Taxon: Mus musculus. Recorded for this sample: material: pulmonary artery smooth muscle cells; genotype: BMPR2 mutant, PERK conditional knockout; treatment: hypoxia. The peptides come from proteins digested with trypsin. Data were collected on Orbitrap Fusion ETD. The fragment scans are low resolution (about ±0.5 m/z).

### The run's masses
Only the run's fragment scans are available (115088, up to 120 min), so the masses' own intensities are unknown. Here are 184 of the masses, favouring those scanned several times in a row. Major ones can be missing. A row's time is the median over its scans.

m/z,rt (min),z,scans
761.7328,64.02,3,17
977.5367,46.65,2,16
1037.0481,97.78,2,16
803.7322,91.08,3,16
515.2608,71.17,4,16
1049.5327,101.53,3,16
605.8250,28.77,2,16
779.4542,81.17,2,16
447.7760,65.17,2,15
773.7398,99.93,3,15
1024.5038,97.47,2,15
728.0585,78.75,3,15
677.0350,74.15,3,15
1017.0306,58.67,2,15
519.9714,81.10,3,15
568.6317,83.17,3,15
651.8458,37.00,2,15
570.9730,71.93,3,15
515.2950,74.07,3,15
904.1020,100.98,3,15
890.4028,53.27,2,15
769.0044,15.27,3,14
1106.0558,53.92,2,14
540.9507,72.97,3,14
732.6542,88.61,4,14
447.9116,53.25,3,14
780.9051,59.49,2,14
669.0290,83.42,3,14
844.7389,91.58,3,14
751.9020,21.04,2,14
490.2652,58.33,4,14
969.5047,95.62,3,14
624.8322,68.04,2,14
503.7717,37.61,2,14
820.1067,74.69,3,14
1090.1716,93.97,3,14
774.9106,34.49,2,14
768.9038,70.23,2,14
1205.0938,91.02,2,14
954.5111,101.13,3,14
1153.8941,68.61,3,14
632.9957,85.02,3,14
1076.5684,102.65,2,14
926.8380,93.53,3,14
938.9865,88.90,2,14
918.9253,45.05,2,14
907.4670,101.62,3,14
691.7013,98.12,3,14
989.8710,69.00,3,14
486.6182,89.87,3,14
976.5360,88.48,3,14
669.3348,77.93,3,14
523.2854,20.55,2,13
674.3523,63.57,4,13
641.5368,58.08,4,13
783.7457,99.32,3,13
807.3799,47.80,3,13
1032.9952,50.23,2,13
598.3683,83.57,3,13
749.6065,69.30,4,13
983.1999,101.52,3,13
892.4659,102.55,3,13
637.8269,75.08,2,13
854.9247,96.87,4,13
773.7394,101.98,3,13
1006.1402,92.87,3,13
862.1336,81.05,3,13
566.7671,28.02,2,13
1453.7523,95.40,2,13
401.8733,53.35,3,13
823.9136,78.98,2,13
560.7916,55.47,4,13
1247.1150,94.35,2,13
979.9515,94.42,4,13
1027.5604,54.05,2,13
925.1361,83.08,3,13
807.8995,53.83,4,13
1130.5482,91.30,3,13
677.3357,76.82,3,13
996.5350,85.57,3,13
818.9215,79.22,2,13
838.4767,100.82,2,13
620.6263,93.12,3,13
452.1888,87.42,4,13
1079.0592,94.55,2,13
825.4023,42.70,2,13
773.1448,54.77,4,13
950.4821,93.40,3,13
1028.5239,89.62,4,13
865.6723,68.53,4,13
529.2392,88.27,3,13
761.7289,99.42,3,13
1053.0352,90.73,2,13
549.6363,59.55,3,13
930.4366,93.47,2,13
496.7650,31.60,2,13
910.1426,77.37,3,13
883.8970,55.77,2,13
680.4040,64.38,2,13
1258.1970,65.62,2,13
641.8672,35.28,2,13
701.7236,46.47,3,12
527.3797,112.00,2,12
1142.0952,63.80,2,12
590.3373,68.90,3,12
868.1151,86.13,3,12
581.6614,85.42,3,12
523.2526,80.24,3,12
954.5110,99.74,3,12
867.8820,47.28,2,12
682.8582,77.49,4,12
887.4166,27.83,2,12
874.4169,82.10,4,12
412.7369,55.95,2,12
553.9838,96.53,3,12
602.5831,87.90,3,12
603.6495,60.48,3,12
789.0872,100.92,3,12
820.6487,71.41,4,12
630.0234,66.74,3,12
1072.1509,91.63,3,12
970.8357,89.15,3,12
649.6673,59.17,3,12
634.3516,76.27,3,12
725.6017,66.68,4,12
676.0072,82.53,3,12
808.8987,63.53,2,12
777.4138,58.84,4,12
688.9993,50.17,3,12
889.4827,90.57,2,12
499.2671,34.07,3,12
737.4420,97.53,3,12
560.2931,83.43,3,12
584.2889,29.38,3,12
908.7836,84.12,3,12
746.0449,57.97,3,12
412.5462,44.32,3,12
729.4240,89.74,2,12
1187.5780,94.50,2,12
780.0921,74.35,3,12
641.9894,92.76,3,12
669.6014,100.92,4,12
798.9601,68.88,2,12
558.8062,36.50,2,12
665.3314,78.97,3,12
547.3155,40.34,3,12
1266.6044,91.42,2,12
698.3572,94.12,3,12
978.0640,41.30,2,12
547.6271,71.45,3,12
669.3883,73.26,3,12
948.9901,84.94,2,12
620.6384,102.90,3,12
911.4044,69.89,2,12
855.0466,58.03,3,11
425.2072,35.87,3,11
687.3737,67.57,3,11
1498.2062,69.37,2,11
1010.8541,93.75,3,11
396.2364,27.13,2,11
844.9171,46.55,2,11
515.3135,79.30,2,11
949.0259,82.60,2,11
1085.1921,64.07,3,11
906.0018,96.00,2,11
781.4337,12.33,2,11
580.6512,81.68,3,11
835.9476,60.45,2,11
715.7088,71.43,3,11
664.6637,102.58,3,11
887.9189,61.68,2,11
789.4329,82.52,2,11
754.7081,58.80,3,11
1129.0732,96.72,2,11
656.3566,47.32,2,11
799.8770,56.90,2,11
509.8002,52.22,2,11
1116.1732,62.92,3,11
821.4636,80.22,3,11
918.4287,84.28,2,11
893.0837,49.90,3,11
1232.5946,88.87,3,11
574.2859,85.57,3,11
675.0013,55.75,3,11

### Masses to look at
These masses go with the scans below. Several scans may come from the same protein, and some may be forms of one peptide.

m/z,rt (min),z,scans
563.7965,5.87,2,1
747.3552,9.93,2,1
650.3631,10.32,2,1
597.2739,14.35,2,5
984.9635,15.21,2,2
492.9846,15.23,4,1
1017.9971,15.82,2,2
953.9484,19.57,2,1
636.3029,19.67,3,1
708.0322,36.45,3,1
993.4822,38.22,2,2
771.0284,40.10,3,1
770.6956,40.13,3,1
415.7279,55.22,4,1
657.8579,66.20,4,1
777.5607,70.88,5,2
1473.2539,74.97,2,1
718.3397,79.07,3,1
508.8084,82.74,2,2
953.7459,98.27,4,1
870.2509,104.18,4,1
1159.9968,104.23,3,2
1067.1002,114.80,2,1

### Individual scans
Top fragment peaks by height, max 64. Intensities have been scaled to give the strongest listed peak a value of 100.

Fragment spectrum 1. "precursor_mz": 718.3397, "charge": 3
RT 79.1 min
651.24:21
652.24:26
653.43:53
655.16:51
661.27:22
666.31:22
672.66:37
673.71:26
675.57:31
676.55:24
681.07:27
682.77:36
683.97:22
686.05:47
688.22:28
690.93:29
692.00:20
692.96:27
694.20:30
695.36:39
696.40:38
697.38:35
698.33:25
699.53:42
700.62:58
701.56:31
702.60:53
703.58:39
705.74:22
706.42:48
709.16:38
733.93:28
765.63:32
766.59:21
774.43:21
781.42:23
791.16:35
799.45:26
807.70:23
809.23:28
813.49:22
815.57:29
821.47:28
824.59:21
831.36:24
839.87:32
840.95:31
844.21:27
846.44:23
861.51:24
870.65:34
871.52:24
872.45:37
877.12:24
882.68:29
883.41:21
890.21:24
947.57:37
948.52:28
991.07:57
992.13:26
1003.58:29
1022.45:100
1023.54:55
Leading candidate: ATSESDGRC[Carbamidomethyl]WMDALELALK
Estimated confidence: firm
Lower-ranked matches: none close
Assignments: 675.57 (y11²⁺), 791.16 (b14²⁺), 839.87 (y14²⁺), 872.45 (y8), 947.57 (y16²⁺ or b17²⁺), 991.07 (y17²⁺), 1003.58 (y9)

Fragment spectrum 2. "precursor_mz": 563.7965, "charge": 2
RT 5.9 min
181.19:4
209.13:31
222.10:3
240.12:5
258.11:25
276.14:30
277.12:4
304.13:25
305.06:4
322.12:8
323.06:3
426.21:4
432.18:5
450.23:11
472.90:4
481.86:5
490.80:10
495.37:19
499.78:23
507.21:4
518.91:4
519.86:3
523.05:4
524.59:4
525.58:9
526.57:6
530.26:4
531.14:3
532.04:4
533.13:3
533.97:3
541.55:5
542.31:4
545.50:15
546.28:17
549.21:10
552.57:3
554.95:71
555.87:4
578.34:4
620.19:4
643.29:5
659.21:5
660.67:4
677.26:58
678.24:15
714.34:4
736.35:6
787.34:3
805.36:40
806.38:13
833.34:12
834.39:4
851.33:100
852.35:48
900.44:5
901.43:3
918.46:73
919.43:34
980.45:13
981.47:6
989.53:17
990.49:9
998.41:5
Leading candidate: HALKGAGTDEK
Estimated confidence: firm
Lower-ranked matches: none close
Assignments: 181.19 (a2), 209.13 (b2), 258.11 (y2-H2O), 276.14 (y2), 304.13 (b3-H2O), 322.12 (b3), 432.18 (b4-H2O), 450.23 (b4), 490.80 (b10²⁺), 495.37 (y10²⁺), 507.21 (b5), 549.21 (y5), 554.95 (precursor-H2O²⁺), 578.34 (b6), 620.19 (y6), 659.21 (y7-H2O), 677.26 (y7), 678.24 (y7 iso1), 736.35 (b8), 787.34 (y8-H2O), 805.36 (y8), 806.38 (y8 iso1), 833.34 (b9-H2O), 851.33 (b9), 852.35 (b9 iso1), 900.44 (y9-H2O), 918.46 (y9), 919.43 (y9 iso1), 980.45 (b10), 981.47 (b10 iso1), 989.53 (y10), 990.49 (y10 iso1)

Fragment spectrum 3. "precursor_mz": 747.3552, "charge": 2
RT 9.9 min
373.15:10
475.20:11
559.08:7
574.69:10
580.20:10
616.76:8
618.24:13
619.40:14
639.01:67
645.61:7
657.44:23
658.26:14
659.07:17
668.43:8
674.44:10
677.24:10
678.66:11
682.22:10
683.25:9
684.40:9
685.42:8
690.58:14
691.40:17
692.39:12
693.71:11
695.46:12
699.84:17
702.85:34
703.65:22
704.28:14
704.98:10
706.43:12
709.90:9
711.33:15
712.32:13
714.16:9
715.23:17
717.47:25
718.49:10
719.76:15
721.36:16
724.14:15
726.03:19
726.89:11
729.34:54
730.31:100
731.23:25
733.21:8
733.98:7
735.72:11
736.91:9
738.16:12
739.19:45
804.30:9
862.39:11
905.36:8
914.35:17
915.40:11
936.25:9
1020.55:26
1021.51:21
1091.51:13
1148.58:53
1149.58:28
Leading candidate: NQREETGVSMSQK
Estimated confidence: good
Lower-ranked matches: none close
Assignments: 580.20 (y5), 657.44 (b5), 690.58 (y12²⁺), 739.19 (precursor-NH3²⁺), 914.35 (b8), 915.40 (b8 iso1)

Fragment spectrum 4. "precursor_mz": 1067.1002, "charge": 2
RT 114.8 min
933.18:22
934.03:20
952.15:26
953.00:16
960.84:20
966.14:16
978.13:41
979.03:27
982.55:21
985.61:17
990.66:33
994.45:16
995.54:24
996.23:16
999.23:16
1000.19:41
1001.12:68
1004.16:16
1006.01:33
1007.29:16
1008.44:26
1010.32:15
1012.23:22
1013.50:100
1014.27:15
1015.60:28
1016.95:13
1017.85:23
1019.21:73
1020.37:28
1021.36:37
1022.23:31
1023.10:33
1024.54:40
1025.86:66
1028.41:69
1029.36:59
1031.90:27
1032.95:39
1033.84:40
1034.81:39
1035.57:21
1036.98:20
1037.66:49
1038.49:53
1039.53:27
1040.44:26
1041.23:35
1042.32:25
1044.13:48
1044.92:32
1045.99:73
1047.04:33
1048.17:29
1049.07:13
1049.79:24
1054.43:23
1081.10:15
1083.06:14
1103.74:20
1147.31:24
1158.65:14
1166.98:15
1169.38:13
Leading candidate: VASLIAHKGLVPTKLDPEGST
Estimated confidence: good
Lower-ranked matches: none close
Assignments: 990.66 (b10)

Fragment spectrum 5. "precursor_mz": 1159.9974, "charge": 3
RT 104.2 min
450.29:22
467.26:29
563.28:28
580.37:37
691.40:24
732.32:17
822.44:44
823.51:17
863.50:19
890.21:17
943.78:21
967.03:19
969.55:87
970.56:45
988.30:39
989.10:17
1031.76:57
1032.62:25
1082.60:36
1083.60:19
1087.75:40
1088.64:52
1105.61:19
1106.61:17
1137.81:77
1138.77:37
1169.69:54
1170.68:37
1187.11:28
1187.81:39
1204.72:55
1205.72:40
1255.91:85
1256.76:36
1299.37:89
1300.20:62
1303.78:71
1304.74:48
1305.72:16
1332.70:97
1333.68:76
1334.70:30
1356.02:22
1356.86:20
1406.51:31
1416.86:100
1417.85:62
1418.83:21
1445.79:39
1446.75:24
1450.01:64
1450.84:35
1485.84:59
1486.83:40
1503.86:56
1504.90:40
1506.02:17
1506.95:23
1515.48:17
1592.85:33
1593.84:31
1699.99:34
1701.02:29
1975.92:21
Leading candidate: [Myristoyl]-GAQLSTLSHVVLSPVWFIYSLFMKLFQR
Estimated confidence: fair
Lower-ranked matches: none close
Assignments: 450.29 (y3 or b3-NH3), 467.26 (b3), 563.28 (y4), 580.37 (b4), 691.40 (y5), 822.44 (y6), 823.51 (y6 iso1), 863.50 (b7-H2O), 890.21 (y13²⁺), 943.78 (b16²⁺), 969.55 (y7), 970.56 (y7 iso1), 988.30 (y15²⁺), 1031.76 (y16²⁺), 1082.60 (y8), 1083.60 (y8 iso1), 1105.61 (b9), 1106.61 (b9 iso1), 1137.81 (y18²⁺), 1169.69 (y9), 1170.68 (y9 iso1), 1187.11 (y19²⁺), 1204.72 (b10), 1205.72 (b10 iso1), 1255.91 (y20²⁺), 1299.37 (y21²⁺), 1303.78 (b11), 1304.74 (b11 iso1), 1332.70 (y10), 1333.68 (y10 iso1), 1356.02 (y22²⁺), 1406.51 (y23²⁺), 1416.86 (b12), 1417.85 (b12 iso1), 1445.79 (y11), 1446.75 (y11 iso1), 1450.01 (y24²⁺), 1485.84 (b13-H2O), 1486.83 (b13-H2O iso1), 1503.86 (b13), 1504.90 (b13 iso1), 1592.85 (y12), 1593.84 (y12 iso1), 1699.99 (b15), 1701.02 (b15 iso1)

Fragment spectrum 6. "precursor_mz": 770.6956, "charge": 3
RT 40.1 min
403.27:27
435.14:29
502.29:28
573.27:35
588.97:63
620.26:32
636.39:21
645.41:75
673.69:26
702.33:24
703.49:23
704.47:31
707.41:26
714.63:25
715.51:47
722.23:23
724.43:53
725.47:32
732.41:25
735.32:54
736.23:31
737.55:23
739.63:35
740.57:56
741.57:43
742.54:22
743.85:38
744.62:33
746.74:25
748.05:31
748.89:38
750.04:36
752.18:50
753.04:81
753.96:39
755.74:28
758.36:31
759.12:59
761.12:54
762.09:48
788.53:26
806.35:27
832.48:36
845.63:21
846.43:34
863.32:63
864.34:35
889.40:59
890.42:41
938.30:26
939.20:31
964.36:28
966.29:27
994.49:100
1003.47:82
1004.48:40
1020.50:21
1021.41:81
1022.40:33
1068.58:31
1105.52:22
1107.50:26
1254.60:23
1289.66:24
Leading candidate: RLFQEGSTADALGTGADGQMER
Estimated confidence: firm
Lower-ranked matches: none close
Assignments: 435.14 (y3), 588.97 (b11²⁺), 620.26 (y5), 636.39 (b12-H2O²⁺), 645.41 (b12²⁺), 673.69 (b13²⁺), 724.43 (b14²⁺), 735.32 (y6), 736.23 (y6 iso1), 746.74 (y15²⁺), 753.04 (b15²⁺), 788.53 (b16²⁺), 806.35 (y7), 863.32 (y8), 864.34 (y8 iso1), 938.30 (b19²⁺ or y19-H2O²⁺), 964.36 (y9), 1021.41 (y10), 1022.40 (y10 iso1), 1068.58 (b21²⁺), 1105.52 (b10), 1289.66 (b12)

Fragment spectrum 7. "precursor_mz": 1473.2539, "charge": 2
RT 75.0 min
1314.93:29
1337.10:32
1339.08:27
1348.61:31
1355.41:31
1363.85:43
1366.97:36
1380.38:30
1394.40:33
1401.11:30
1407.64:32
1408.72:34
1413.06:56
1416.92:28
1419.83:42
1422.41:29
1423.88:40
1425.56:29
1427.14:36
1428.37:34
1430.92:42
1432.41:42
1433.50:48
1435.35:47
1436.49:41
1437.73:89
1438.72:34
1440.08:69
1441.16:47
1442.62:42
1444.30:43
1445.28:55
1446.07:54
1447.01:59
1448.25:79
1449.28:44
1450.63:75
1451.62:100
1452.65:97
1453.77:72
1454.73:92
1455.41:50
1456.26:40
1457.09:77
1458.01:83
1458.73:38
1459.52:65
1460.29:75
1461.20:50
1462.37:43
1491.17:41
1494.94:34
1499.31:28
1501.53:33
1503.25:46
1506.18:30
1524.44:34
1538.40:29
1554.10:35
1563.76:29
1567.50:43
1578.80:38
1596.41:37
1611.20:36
Leading candidate: no peptide assigned

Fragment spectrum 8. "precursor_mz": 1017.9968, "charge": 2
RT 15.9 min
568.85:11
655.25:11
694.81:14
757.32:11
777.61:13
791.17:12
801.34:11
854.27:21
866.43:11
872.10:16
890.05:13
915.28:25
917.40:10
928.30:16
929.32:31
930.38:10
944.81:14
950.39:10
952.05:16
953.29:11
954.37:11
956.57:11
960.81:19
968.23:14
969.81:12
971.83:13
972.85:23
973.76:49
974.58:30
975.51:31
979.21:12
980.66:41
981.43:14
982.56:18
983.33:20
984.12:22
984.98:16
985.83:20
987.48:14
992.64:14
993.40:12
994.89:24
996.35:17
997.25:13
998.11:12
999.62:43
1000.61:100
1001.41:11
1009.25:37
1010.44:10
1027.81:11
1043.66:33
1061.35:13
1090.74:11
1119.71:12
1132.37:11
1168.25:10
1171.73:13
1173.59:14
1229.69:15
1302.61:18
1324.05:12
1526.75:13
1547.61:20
Leading candidate: KMNDSNSSGAGGPVKITESR
Estimated confidence: good
Lower-ranked matches: none close
Assignments: 929.32 (y8), 930.38 (y8 iso1), 1009.25 (precursor-H2O²⁺), 1043.66 (y10), 1171.73 (y12), 1302.61 (b14), 1526.75 (b16-NH3)

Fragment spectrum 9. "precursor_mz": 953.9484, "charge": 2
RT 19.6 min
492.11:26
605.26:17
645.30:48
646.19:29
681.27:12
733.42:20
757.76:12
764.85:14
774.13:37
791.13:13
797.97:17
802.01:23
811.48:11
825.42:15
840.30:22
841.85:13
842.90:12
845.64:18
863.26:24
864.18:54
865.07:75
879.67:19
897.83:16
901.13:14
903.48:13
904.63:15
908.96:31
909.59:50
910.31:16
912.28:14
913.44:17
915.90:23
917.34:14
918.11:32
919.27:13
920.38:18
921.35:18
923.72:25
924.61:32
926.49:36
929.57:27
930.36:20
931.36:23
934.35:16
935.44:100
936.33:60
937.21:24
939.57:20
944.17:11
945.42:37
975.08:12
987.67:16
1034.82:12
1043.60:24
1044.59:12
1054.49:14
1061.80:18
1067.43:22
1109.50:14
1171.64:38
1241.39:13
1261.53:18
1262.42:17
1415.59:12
Compared with scan 8, this peptide measures about 128.10 Da lighter. Shared peaks include scan 8's y8, y10 and y12.
Leading candidate: MNDSNSSGAGGPVKITESR
Estimated confidence: good
Lower-ranked matches: none close
Assignments: 492.11 (y4), 605.26 (y5), 733.42 (y6), 774.13 (y16²⁺), 864.18 (b9), 921.35 (b10), 929.57 (y8), 945.42 (precursor-H2O²⁺), 1043.60 (y10), 1044.59 (y10 iso1), 1171.64 (y12), 1415.59 (b15)

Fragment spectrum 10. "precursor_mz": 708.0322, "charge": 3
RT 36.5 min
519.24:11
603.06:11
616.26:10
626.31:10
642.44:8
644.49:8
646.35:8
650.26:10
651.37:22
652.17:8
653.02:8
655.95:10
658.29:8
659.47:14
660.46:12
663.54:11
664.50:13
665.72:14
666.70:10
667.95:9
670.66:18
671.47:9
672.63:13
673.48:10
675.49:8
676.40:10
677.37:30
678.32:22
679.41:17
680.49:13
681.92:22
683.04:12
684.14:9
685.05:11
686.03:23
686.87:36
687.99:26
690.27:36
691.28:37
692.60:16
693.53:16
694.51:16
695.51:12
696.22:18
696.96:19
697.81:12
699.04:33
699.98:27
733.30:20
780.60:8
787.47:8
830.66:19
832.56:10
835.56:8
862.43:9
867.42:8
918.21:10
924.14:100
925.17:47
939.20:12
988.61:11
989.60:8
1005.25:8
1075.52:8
Leading candidate: LYDAYELKHALKGAGTDEK
Estimated confidence: firm
Lower-ranked matches: none close
Assignments: 603.06 (b10²⁺), 626.31 (b5), 659.47 (b11²⁺ or b18³⁺), 675.49 (y13-H2O²⁺), 677.37 (y7), 830.66 (y15²⁺), 924.14 (b17²⁺), 988.61 (b18²⁺), 1005.25 (y18²⁺)

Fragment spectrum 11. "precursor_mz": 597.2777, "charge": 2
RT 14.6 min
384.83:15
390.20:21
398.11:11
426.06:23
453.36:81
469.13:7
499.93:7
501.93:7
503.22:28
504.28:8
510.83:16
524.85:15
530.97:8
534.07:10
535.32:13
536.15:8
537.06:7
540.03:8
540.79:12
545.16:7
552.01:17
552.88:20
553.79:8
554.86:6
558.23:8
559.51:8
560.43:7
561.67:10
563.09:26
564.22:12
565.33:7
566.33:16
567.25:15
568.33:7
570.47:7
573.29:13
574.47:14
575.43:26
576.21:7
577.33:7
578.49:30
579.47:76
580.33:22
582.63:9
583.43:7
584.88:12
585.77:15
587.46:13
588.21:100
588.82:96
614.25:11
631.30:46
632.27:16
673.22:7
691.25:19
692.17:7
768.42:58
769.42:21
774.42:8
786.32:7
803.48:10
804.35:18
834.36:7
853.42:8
Leading candidate: [Acetyl]-MDHHQLGTGR
Estimated confidence: firm
Lower-ranked matches: none close
Assignments: 384.83 (y7²⁺), 390.20 (y4), 398.11 (a3), 426.06 (b3), 453.36 (y8²⁺), 503.22 (y5), 504.28 (y5 iso1), 545.16 (b4-H2O), 563.09 (b4), 564.22 (b4 iso1), 588.21 (precursor-H2O²⁺), 631.30 (y6), 632.27 (y6 iso1), 673.22 (b5-H2O), 691.25 (b5), 692.17 (b5 iso1), 768.42 (y7), 769.42 (y7 iso1), 786.32 (b6-H2O), 804.35 (b6)

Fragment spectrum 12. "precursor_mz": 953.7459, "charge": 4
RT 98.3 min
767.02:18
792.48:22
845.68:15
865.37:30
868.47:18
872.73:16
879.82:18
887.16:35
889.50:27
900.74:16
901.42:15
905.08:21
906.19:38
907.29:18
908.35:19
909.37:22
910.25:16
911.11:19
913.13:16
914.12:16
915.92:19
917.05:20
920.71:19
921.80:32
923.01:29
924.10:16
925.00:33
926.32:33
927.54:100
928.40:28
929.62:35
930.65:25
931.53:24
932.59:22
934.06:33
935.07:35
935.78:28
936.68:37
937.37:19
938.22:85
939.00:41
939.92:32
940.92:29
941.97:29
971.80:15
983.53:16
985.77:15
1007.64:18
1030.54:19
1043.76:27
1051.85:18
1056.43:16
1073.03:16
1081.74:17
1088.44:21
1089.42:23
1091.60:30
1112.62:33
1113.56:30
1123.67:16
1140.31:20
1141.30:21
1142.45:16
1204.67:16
Leading candidate: unidentified

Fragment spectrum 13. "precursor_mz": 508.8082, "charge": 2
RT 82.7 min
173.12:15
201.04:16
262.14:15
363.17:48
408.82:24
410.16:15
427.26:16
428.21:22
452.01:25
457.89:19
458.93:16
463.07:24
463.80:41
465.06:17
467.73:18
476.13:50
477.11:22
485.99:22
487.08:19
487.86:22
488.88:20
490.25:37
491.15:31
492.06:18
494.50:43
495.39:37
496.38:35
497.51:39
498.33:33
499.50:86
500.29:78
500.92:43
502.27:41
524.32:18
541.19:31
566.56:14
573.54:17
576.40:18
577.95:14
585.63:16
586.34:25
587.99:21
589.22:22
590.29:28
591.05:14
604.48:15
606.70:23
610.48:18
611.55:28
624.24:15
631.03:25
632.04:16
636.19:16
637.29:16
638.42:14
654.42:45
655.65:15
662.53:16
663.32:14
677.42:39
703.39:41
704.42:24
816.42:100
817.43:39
Leading candidate: SILNLLTSR
Estimated confidence: firm
Lower-ranked matches: none close
Assignments: 173.12 (a2), 201.04 (b2), 262.14 (y2), 363.17 (y3), 408.82 (y7²⁺), 410.16 (b4-H2O), 428.21 (b4), 476.13 (y4), 499.50 (precursor-H2O²⁺), 541.19 (b5), 589.22 (y5), 654.42 (b6), 703.39 (y6), 704.42 (y6 iso1), 816.42 (y7), 817.43 (y7 iso1)

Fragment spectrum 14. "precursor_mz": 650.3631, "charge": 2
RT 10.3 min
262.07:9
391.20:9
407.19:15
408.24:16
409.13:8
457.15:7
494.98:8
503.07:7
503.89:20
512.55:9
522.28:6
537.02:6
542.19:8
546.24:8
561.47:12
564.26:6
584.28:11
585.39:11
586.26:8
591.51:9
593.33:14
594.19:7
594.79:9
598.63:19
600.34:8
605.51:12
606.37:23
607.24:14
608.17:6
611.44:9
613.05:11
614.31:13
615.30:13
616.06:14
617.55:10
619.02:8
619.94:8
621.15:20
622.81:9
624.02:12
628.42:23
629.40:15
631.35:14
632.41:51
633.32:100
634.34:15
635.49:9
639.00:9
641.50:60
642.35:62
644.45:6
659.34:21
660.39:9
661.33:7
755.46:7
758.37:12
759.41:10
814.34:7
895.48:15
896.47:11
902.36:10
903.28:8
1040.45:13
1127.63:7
Leading candidate: IYQHVINKER
Estimated confidence: firm
Lower-ranked matches: none close
Assignments: 512.55 (y8²⁺), 542.19 (b4), 546.24 (y4), 641.50 (precursor-H2O²⁺), 659.34 (y5), 660.39 (y5 iso1), 758.37 (y6), 895.48 (y7), 896.47 (y7 iso1)

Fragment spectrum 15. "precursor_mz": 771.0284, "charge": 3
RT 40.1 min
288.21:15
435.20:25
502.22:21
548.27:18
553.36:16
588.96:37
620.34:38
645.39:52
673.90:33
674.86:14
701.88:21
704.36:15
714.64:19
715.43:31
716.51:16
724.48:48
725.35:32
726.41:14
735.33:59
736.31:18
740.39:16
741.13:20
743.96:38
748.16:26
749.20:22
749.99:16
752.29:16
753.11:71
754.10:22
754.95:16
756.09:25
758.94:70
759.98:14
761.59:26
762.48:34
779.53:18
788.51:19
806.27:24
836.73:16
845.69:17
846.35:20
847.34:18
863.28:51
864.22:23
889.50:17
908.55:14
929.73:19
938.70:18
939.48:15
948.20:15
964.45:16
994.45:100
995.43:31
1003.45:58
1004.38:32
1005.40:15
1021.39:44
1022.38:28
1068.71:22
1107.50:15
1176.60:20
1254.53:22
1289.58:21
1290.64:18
Leading candidate: RLFQEGSTADALGTGADGQMER selected as M+1
Estimated confidence: good
Lower-ranked matches: none close
Assignments: 435.20 (y3), 553.36 (b10²⁺), 588.96 (b11²⁺), 620.34 (y5), 645.39 (b12²⁺), 673.90 (b13²⁺), 715.43 (b14-H2O²⁺), 724.48 (b14²⁺), 735.33 (y6), 736.31 (y6 iso1), 743.96 (b15-H2O²⁺), 753.11 (b15²⁺), 779.53 (b16-H2O²⁺), 788.51 (b16²⁺), 806.27 (y7), 846.35 (b17²⁺ or y8-NH3), 863.28 (y8), 864.22 (y8 iso1), 964.45 (y9), 1021.39 (y10), 1022.38 (y10 iso1), 1068.71 (b21²⁺ or y21-H2O²⁺), 1176.60 (b11), 1289.58 (b12), 1290.64 (b12 iso1)

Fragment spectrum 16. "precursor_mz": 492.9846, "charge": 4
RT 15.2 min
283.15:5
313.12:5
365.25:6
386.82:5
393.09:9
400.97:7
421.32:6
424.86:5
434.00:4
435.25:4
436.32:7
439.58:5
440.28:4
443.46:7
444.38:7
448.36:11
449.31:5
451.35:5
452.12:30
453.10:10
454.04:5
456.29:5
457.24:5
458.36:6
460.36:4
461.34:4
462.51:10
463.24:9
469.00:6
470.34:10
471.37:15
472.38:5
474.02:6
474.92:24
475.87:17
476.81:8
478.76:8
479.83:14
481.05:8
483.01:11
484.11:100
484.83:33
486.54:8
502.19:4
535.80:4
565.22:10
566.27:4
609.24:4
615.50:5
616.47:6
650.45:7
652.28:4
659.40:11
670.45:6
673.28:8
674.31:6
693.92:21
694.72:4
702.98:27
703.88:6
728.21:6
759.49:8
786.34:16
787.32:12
Leading candidate: GKEDISQNKDDSSLSMSK
Estimated confidence: firm
Lower-ranked matches: none close
Assignments: 365.25 (y3), 452.12 (y4), 453.10 (y4 iso1), 484.83 (y9²⁺), 565.22 (y5), 566.27 (y5 iso1), 652.28 (y6), 659.40 (b12²⁺), 693.92 (b13-H2O²⁺), 702.98 (b13²⁺)

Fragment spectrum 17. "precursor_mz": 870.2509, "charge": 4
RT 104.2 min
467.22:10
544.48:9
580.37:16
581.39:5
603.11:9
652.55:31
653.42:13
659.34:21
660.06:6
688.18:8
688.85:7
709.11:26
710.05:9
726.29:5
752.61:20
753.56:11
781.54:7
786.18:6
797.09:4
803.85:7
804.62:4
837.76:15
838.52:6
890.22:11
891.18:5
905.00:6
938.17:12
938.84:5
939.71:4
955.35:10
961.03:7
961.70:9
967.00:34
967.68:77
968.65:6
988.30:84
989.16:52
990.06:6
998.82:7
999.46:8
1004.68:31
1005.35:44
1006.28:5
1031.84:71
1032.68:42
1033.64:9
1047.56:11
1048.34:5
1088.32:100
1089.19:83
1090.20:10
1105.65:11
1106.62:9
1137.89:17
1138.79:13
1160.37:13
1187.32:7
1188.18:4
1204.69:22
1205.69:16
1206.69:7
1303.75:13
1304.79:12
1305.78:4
Leading candidate: [Myristoyl]-GAQLSTLSHVVLSPVWFIYSLFMKLFQR
Estimated confidence: speculative
Lower-ranked matches: none close
Assignments: 467.22 (b3), 580.37 (b4), 581.39 (b4 iso1), 603.11 (b10²⁺), 652.55 (b11²⁺), 659.34 (y15³⁺), 688.18 (y16³⁺), 709.11 (b12²⁺), 752.61 (b13²⁺), 797.09 (y12²⁺), 837.76 (y20³⁺), 890.22 (y13²⁺), 938.17 (y23³⁺), 967.00 (y24³⁺), 988.30 (y15²⁺), 1004.68 (y25³⁺), 1031.84 (y16²⁺), 1047.56 (y26³⁺), 1088.32 (y17²⁺), 1105.65 (b9), 1106.62 (b9 iso1), 1137.89 (y18²⁺), 1187.32 (y19²⁺), 1204.69 (b10), 1205.69 (b10 iso1), 1303.75 (b11), 1304.79 (b11 iso1)

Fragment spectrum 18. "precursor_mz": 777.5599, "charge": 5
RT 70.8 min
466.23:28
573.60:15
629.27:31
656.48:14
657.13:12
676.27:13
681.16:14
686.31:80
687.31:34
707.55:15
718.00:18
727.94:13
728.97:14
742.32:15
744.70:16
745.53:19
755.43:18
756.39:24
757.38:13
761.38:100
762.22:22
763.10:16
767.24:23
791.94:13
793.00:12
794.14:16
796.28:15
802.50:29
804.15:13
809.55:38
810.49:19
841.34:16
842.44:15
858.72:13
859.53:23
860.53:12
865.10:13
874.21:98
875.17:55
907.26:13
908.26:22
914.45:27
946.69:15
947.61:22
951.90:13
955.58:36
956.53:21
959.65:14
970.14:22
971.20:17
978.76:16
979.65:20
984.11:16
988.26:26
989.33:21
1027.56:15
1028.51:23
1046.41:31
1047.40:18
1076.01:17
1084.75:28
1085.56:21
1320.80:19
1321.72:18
Leading candidate: TPEELSAIKQVYEEEYGSNLEDDVVGDTSGYYQR
Estimated confidence: firm
Lower-ranked matches: none close
Assignments: 466.23 (y3), 629.27 (y4), 686.31 (y5), 687.31 (y5 iso1), 802.50 (y14²⁺), 809.55 (b14²⁺), 841.34 (b8), 874.21 (b15²⁺ or y7), 955.58 (b16²⁺), 959.65 (y17²⁺), 984.11 (b17²⁺), 988.26 (y18²⁺), 1027.56 (b18²⁺), 1046.41 (y9), 1047.40 (y9 iso1), 1084.75 (b19²⁺), 1320.80 (b23²⁺)

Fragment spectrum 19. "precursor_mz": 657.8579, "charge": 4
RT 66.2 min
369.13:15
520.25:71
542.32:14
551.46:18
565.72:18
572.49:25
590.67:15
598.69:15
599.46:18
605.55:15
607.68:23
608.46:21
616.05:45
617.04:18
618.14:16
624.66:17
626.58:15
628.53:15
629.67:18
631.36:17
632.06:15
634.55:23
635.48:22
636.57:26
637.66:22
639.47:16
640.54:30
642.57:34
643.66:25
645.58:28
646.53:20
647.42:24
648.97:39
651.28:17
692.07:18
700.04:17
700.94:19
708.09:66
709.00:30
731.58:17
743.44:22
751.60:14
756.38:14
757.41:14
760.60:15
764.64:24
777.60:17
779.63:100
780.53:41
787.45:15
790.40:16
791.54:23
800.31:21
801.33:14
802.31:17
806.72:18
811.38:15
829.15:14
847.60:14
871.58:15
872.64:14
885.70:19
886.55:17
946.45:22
Leading candidate: GAGTDEKVLTEIIASRTPEELSAIK
Estimated confidence: good
Lower-ranked matches: none close
Assignments: 551.46 (b11²⁺), 616.05 (y11²⁺), 708.09 (y13²⁺), 743.44 (b15²⁺ or y20³⁺), 764.64 (y14²⁺), 829.15 (y15²⁺), 871.58 (b9)

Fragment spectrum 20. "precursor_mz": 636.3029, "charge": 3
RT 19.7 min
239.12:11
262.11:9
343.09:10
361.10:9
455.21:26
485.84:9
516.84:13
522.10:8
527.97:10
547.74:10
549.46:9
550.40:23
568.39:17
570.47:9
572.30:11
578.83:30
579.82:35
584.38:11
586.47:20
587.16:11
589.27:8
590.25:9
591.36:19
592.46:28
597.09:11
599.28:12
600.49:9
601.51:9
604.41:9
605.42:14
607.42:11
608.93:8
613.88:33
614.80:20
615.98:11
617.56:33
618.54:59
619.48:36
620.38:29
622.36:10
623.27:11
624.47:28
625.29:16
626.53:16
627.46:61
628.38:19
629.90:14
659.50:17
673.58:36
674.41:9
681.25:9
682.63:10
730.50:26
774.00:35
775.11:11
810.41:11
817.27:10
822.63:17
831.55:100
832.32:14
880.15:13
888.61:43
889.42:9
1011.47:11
Leading candidate: MNDSNSSGAGGPVKITESR
Estimated confidence: firm
Lower-ranked matches: none close
Assignments: 262.11 (y2), 361.10 (b3), 586.47 (y12²⁺), 605.42 (y5), 629.90 (y13²⁺), 673.58 (y14²⁺), 730.50 (y15²⁺), 774.00 (y16²⁺), 831.55 (y17²⁺), 888.61 (y18²⁺)

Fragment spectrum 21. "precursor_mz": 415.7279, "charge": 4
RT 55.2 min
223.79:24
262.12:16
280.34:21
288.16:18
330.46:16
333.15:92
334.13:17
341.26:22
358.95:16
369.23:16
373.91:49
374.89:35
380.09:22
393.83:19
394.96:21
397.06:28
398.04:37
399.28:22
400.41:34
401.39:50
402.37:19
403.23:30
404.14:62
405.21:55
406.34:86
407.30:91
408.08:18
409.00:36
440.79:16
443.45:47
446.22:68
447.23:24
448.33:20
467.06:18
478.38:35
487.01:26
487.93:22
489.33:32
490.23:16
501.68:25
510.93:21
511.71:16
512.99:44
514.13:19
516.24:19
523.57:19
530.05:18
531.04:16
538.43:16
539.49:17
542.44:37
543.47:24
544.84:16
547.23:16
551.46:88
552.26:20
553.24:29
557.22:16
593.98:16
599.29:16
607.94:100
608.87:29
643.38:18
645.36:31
Leading candidate: GAGTDEKVLTEIIASR
Estimated confidence: firm
Lower-ranked matches: none close
Assignments: 262.12 (y2), 333.15 (y3), 446.22 (y4), 447.23 (y4 iso1), 487.01 (b10²⁺), 551.46 (b11²⁺), 607.94 (b12²⁺)

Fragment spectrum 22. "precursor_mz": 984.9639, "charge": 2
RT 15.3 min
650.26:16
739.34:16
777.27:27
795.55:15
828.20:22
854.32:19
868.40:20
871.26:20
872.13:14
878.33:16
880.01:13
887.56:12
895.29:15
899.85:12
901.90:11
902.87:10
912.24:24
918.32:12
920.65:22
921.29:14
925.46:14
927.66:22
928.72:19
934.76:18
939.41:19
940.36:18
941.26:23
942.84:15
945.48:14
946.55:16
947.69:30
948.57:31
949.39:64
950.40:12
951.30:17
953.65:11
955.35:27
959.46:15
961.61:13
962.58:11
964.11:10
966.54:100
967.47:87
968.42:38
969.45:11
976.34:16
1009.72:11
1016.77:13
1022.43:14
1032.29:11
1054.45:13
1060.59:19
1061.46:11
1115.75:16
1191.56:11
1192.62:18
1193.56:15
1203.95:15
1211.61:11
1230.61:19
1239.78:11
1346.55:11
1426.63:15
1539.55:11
Leading candidate: GKEDISQNKDDSSLSMSK
Estimated confidence: firm
Lower-ranked matches: none close
Assignments: 739.34 (y7), 854.32 (y8 or b8-H2O), 947.69 (y17-H2O²⁺), 1211.61 (y11), 1230.61 (b11), 1426.63 (y13), 1539.55 (y14)

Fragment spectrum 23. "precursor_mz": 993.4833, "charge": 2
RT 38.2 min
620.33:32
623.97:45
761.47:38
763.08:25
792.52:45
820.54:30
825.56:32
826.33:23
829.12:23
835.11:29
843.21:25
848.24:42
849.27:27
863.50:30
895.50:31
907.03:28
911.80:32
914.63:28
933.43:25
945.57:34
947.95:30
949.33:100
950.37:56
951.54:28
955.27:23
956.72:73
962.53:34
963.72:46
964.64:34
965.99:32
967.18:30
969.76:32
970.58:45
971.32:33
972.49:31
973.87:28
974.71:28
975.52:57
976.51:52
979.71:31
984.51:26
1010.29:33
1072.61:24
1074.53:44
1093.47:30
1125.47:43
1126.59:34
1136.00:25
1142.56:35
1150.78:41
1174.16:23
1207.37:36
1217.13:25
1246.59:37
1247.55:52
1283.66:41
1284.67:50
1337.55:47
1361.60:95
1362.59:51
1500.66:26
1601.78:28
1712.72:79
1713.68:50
Leading candidate: TGNITSEGTYNSPFKDVR
Estimated confidence: good
Lower-ranked matches: none close
Assignments: 761.47 (y6), 843.21 (b9-H2O), 848.24 (y7), 849.27 (y7 iso1), 914.63 (y16²⁺), 962.53 (y8), 984.51 (precursor-H2O²⁺), 1125.47 (y9), 1126.59 (y9 iso1), 1283.66 (y11), 1712.72 (b16)

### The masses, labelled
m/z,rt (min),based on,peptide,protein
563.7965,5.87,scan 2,HALKGAGTDEK,Anxa5
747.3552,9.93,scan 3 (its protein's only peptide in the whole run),NQREETGVSMSQK,Timm21 (rests on one peptide)
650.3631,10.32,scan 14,IYQHVINKER,Ctps2
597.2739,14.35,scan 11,[Acetyl]-MDHHQLGTGR,Ndfip2
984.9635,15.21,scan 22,GKEDISQNKDDSSLSMSK,Osbpl8
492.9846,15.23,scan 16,GKEDISQNKDDSSLSMSK,Osbpl8
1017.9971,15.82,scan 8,KMNDSNSSGAGGPVKITESR,Rab8b
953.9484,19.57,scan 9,MNDSNSSGAGGPVKITESR,Rab8b
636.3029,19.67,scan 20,MNDSNSSGAGGPVKITESR,Rab8b
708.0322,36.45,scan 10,LYDAYELKHALKGAGTDEK,Anxa5
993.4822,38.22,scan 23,TGNITSEGTYNSPFKDVR,Acox3
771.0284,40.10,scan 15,RLFQEGSTADALGTGADGQMER selected as M+1,Il6st
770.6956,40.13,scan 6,RLFQEGSTADALGTGADGQMER,Il6st
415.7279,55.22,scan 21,GAGTDEKVLTEIIASR,Anxa5
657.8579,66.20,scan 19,GAGTDEKVLTEIIASRTPEELSAIK,Anxa5
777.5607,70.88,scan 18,TPEELSAIKQVYEEEYGSNLEDDVVGDTSGYYQR,Anxa5
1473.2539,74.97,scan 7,not assigned,-
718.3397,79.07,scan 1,ATSESDGRC[Carbamidomethyl]WMDALELALK,Osbpl8
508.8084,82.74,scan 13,SILNLLTSR,Anxa5
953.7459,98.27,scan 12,not assigned,-
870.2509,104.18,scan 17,[Myristoyl]-GAQLSTLSHVVLSPVWFIYSLFMKLFQR (only a guess),"Cyb5r3, if the peptide is right"
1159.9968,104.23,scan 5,[Myristoyl]-GAQLSTLSHVVLSPVWFIYSLFMKLFQR (uncertain),"Cyb5r3, if the peptide is right"
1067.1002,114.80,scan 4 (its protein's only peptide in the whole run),VASLIAHKGLVPTKLDPEGST,Ankrd24 (rests on one peptide)

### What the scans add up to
- Scans 1, 16 and 22: 2 peptides of Oxysterol-binding protein-related protein 8 (Osbpl8, B9EJ86). These scans cover residues 77-94 and 247-265 of its 889 residues.
- Scans 2, 10, 13, 18, 19 and 21: 6 peptides of Annexin A5 (Anxa5, P48036). These scans cover residues 35-43 and 88-149 of its 319 residues.
- Scans 8, 9 and 20: 2 peptides of Ras-related protein Rab-8B (Rab8b, P61028). These scans cover residues 176-195 of its 207 residues.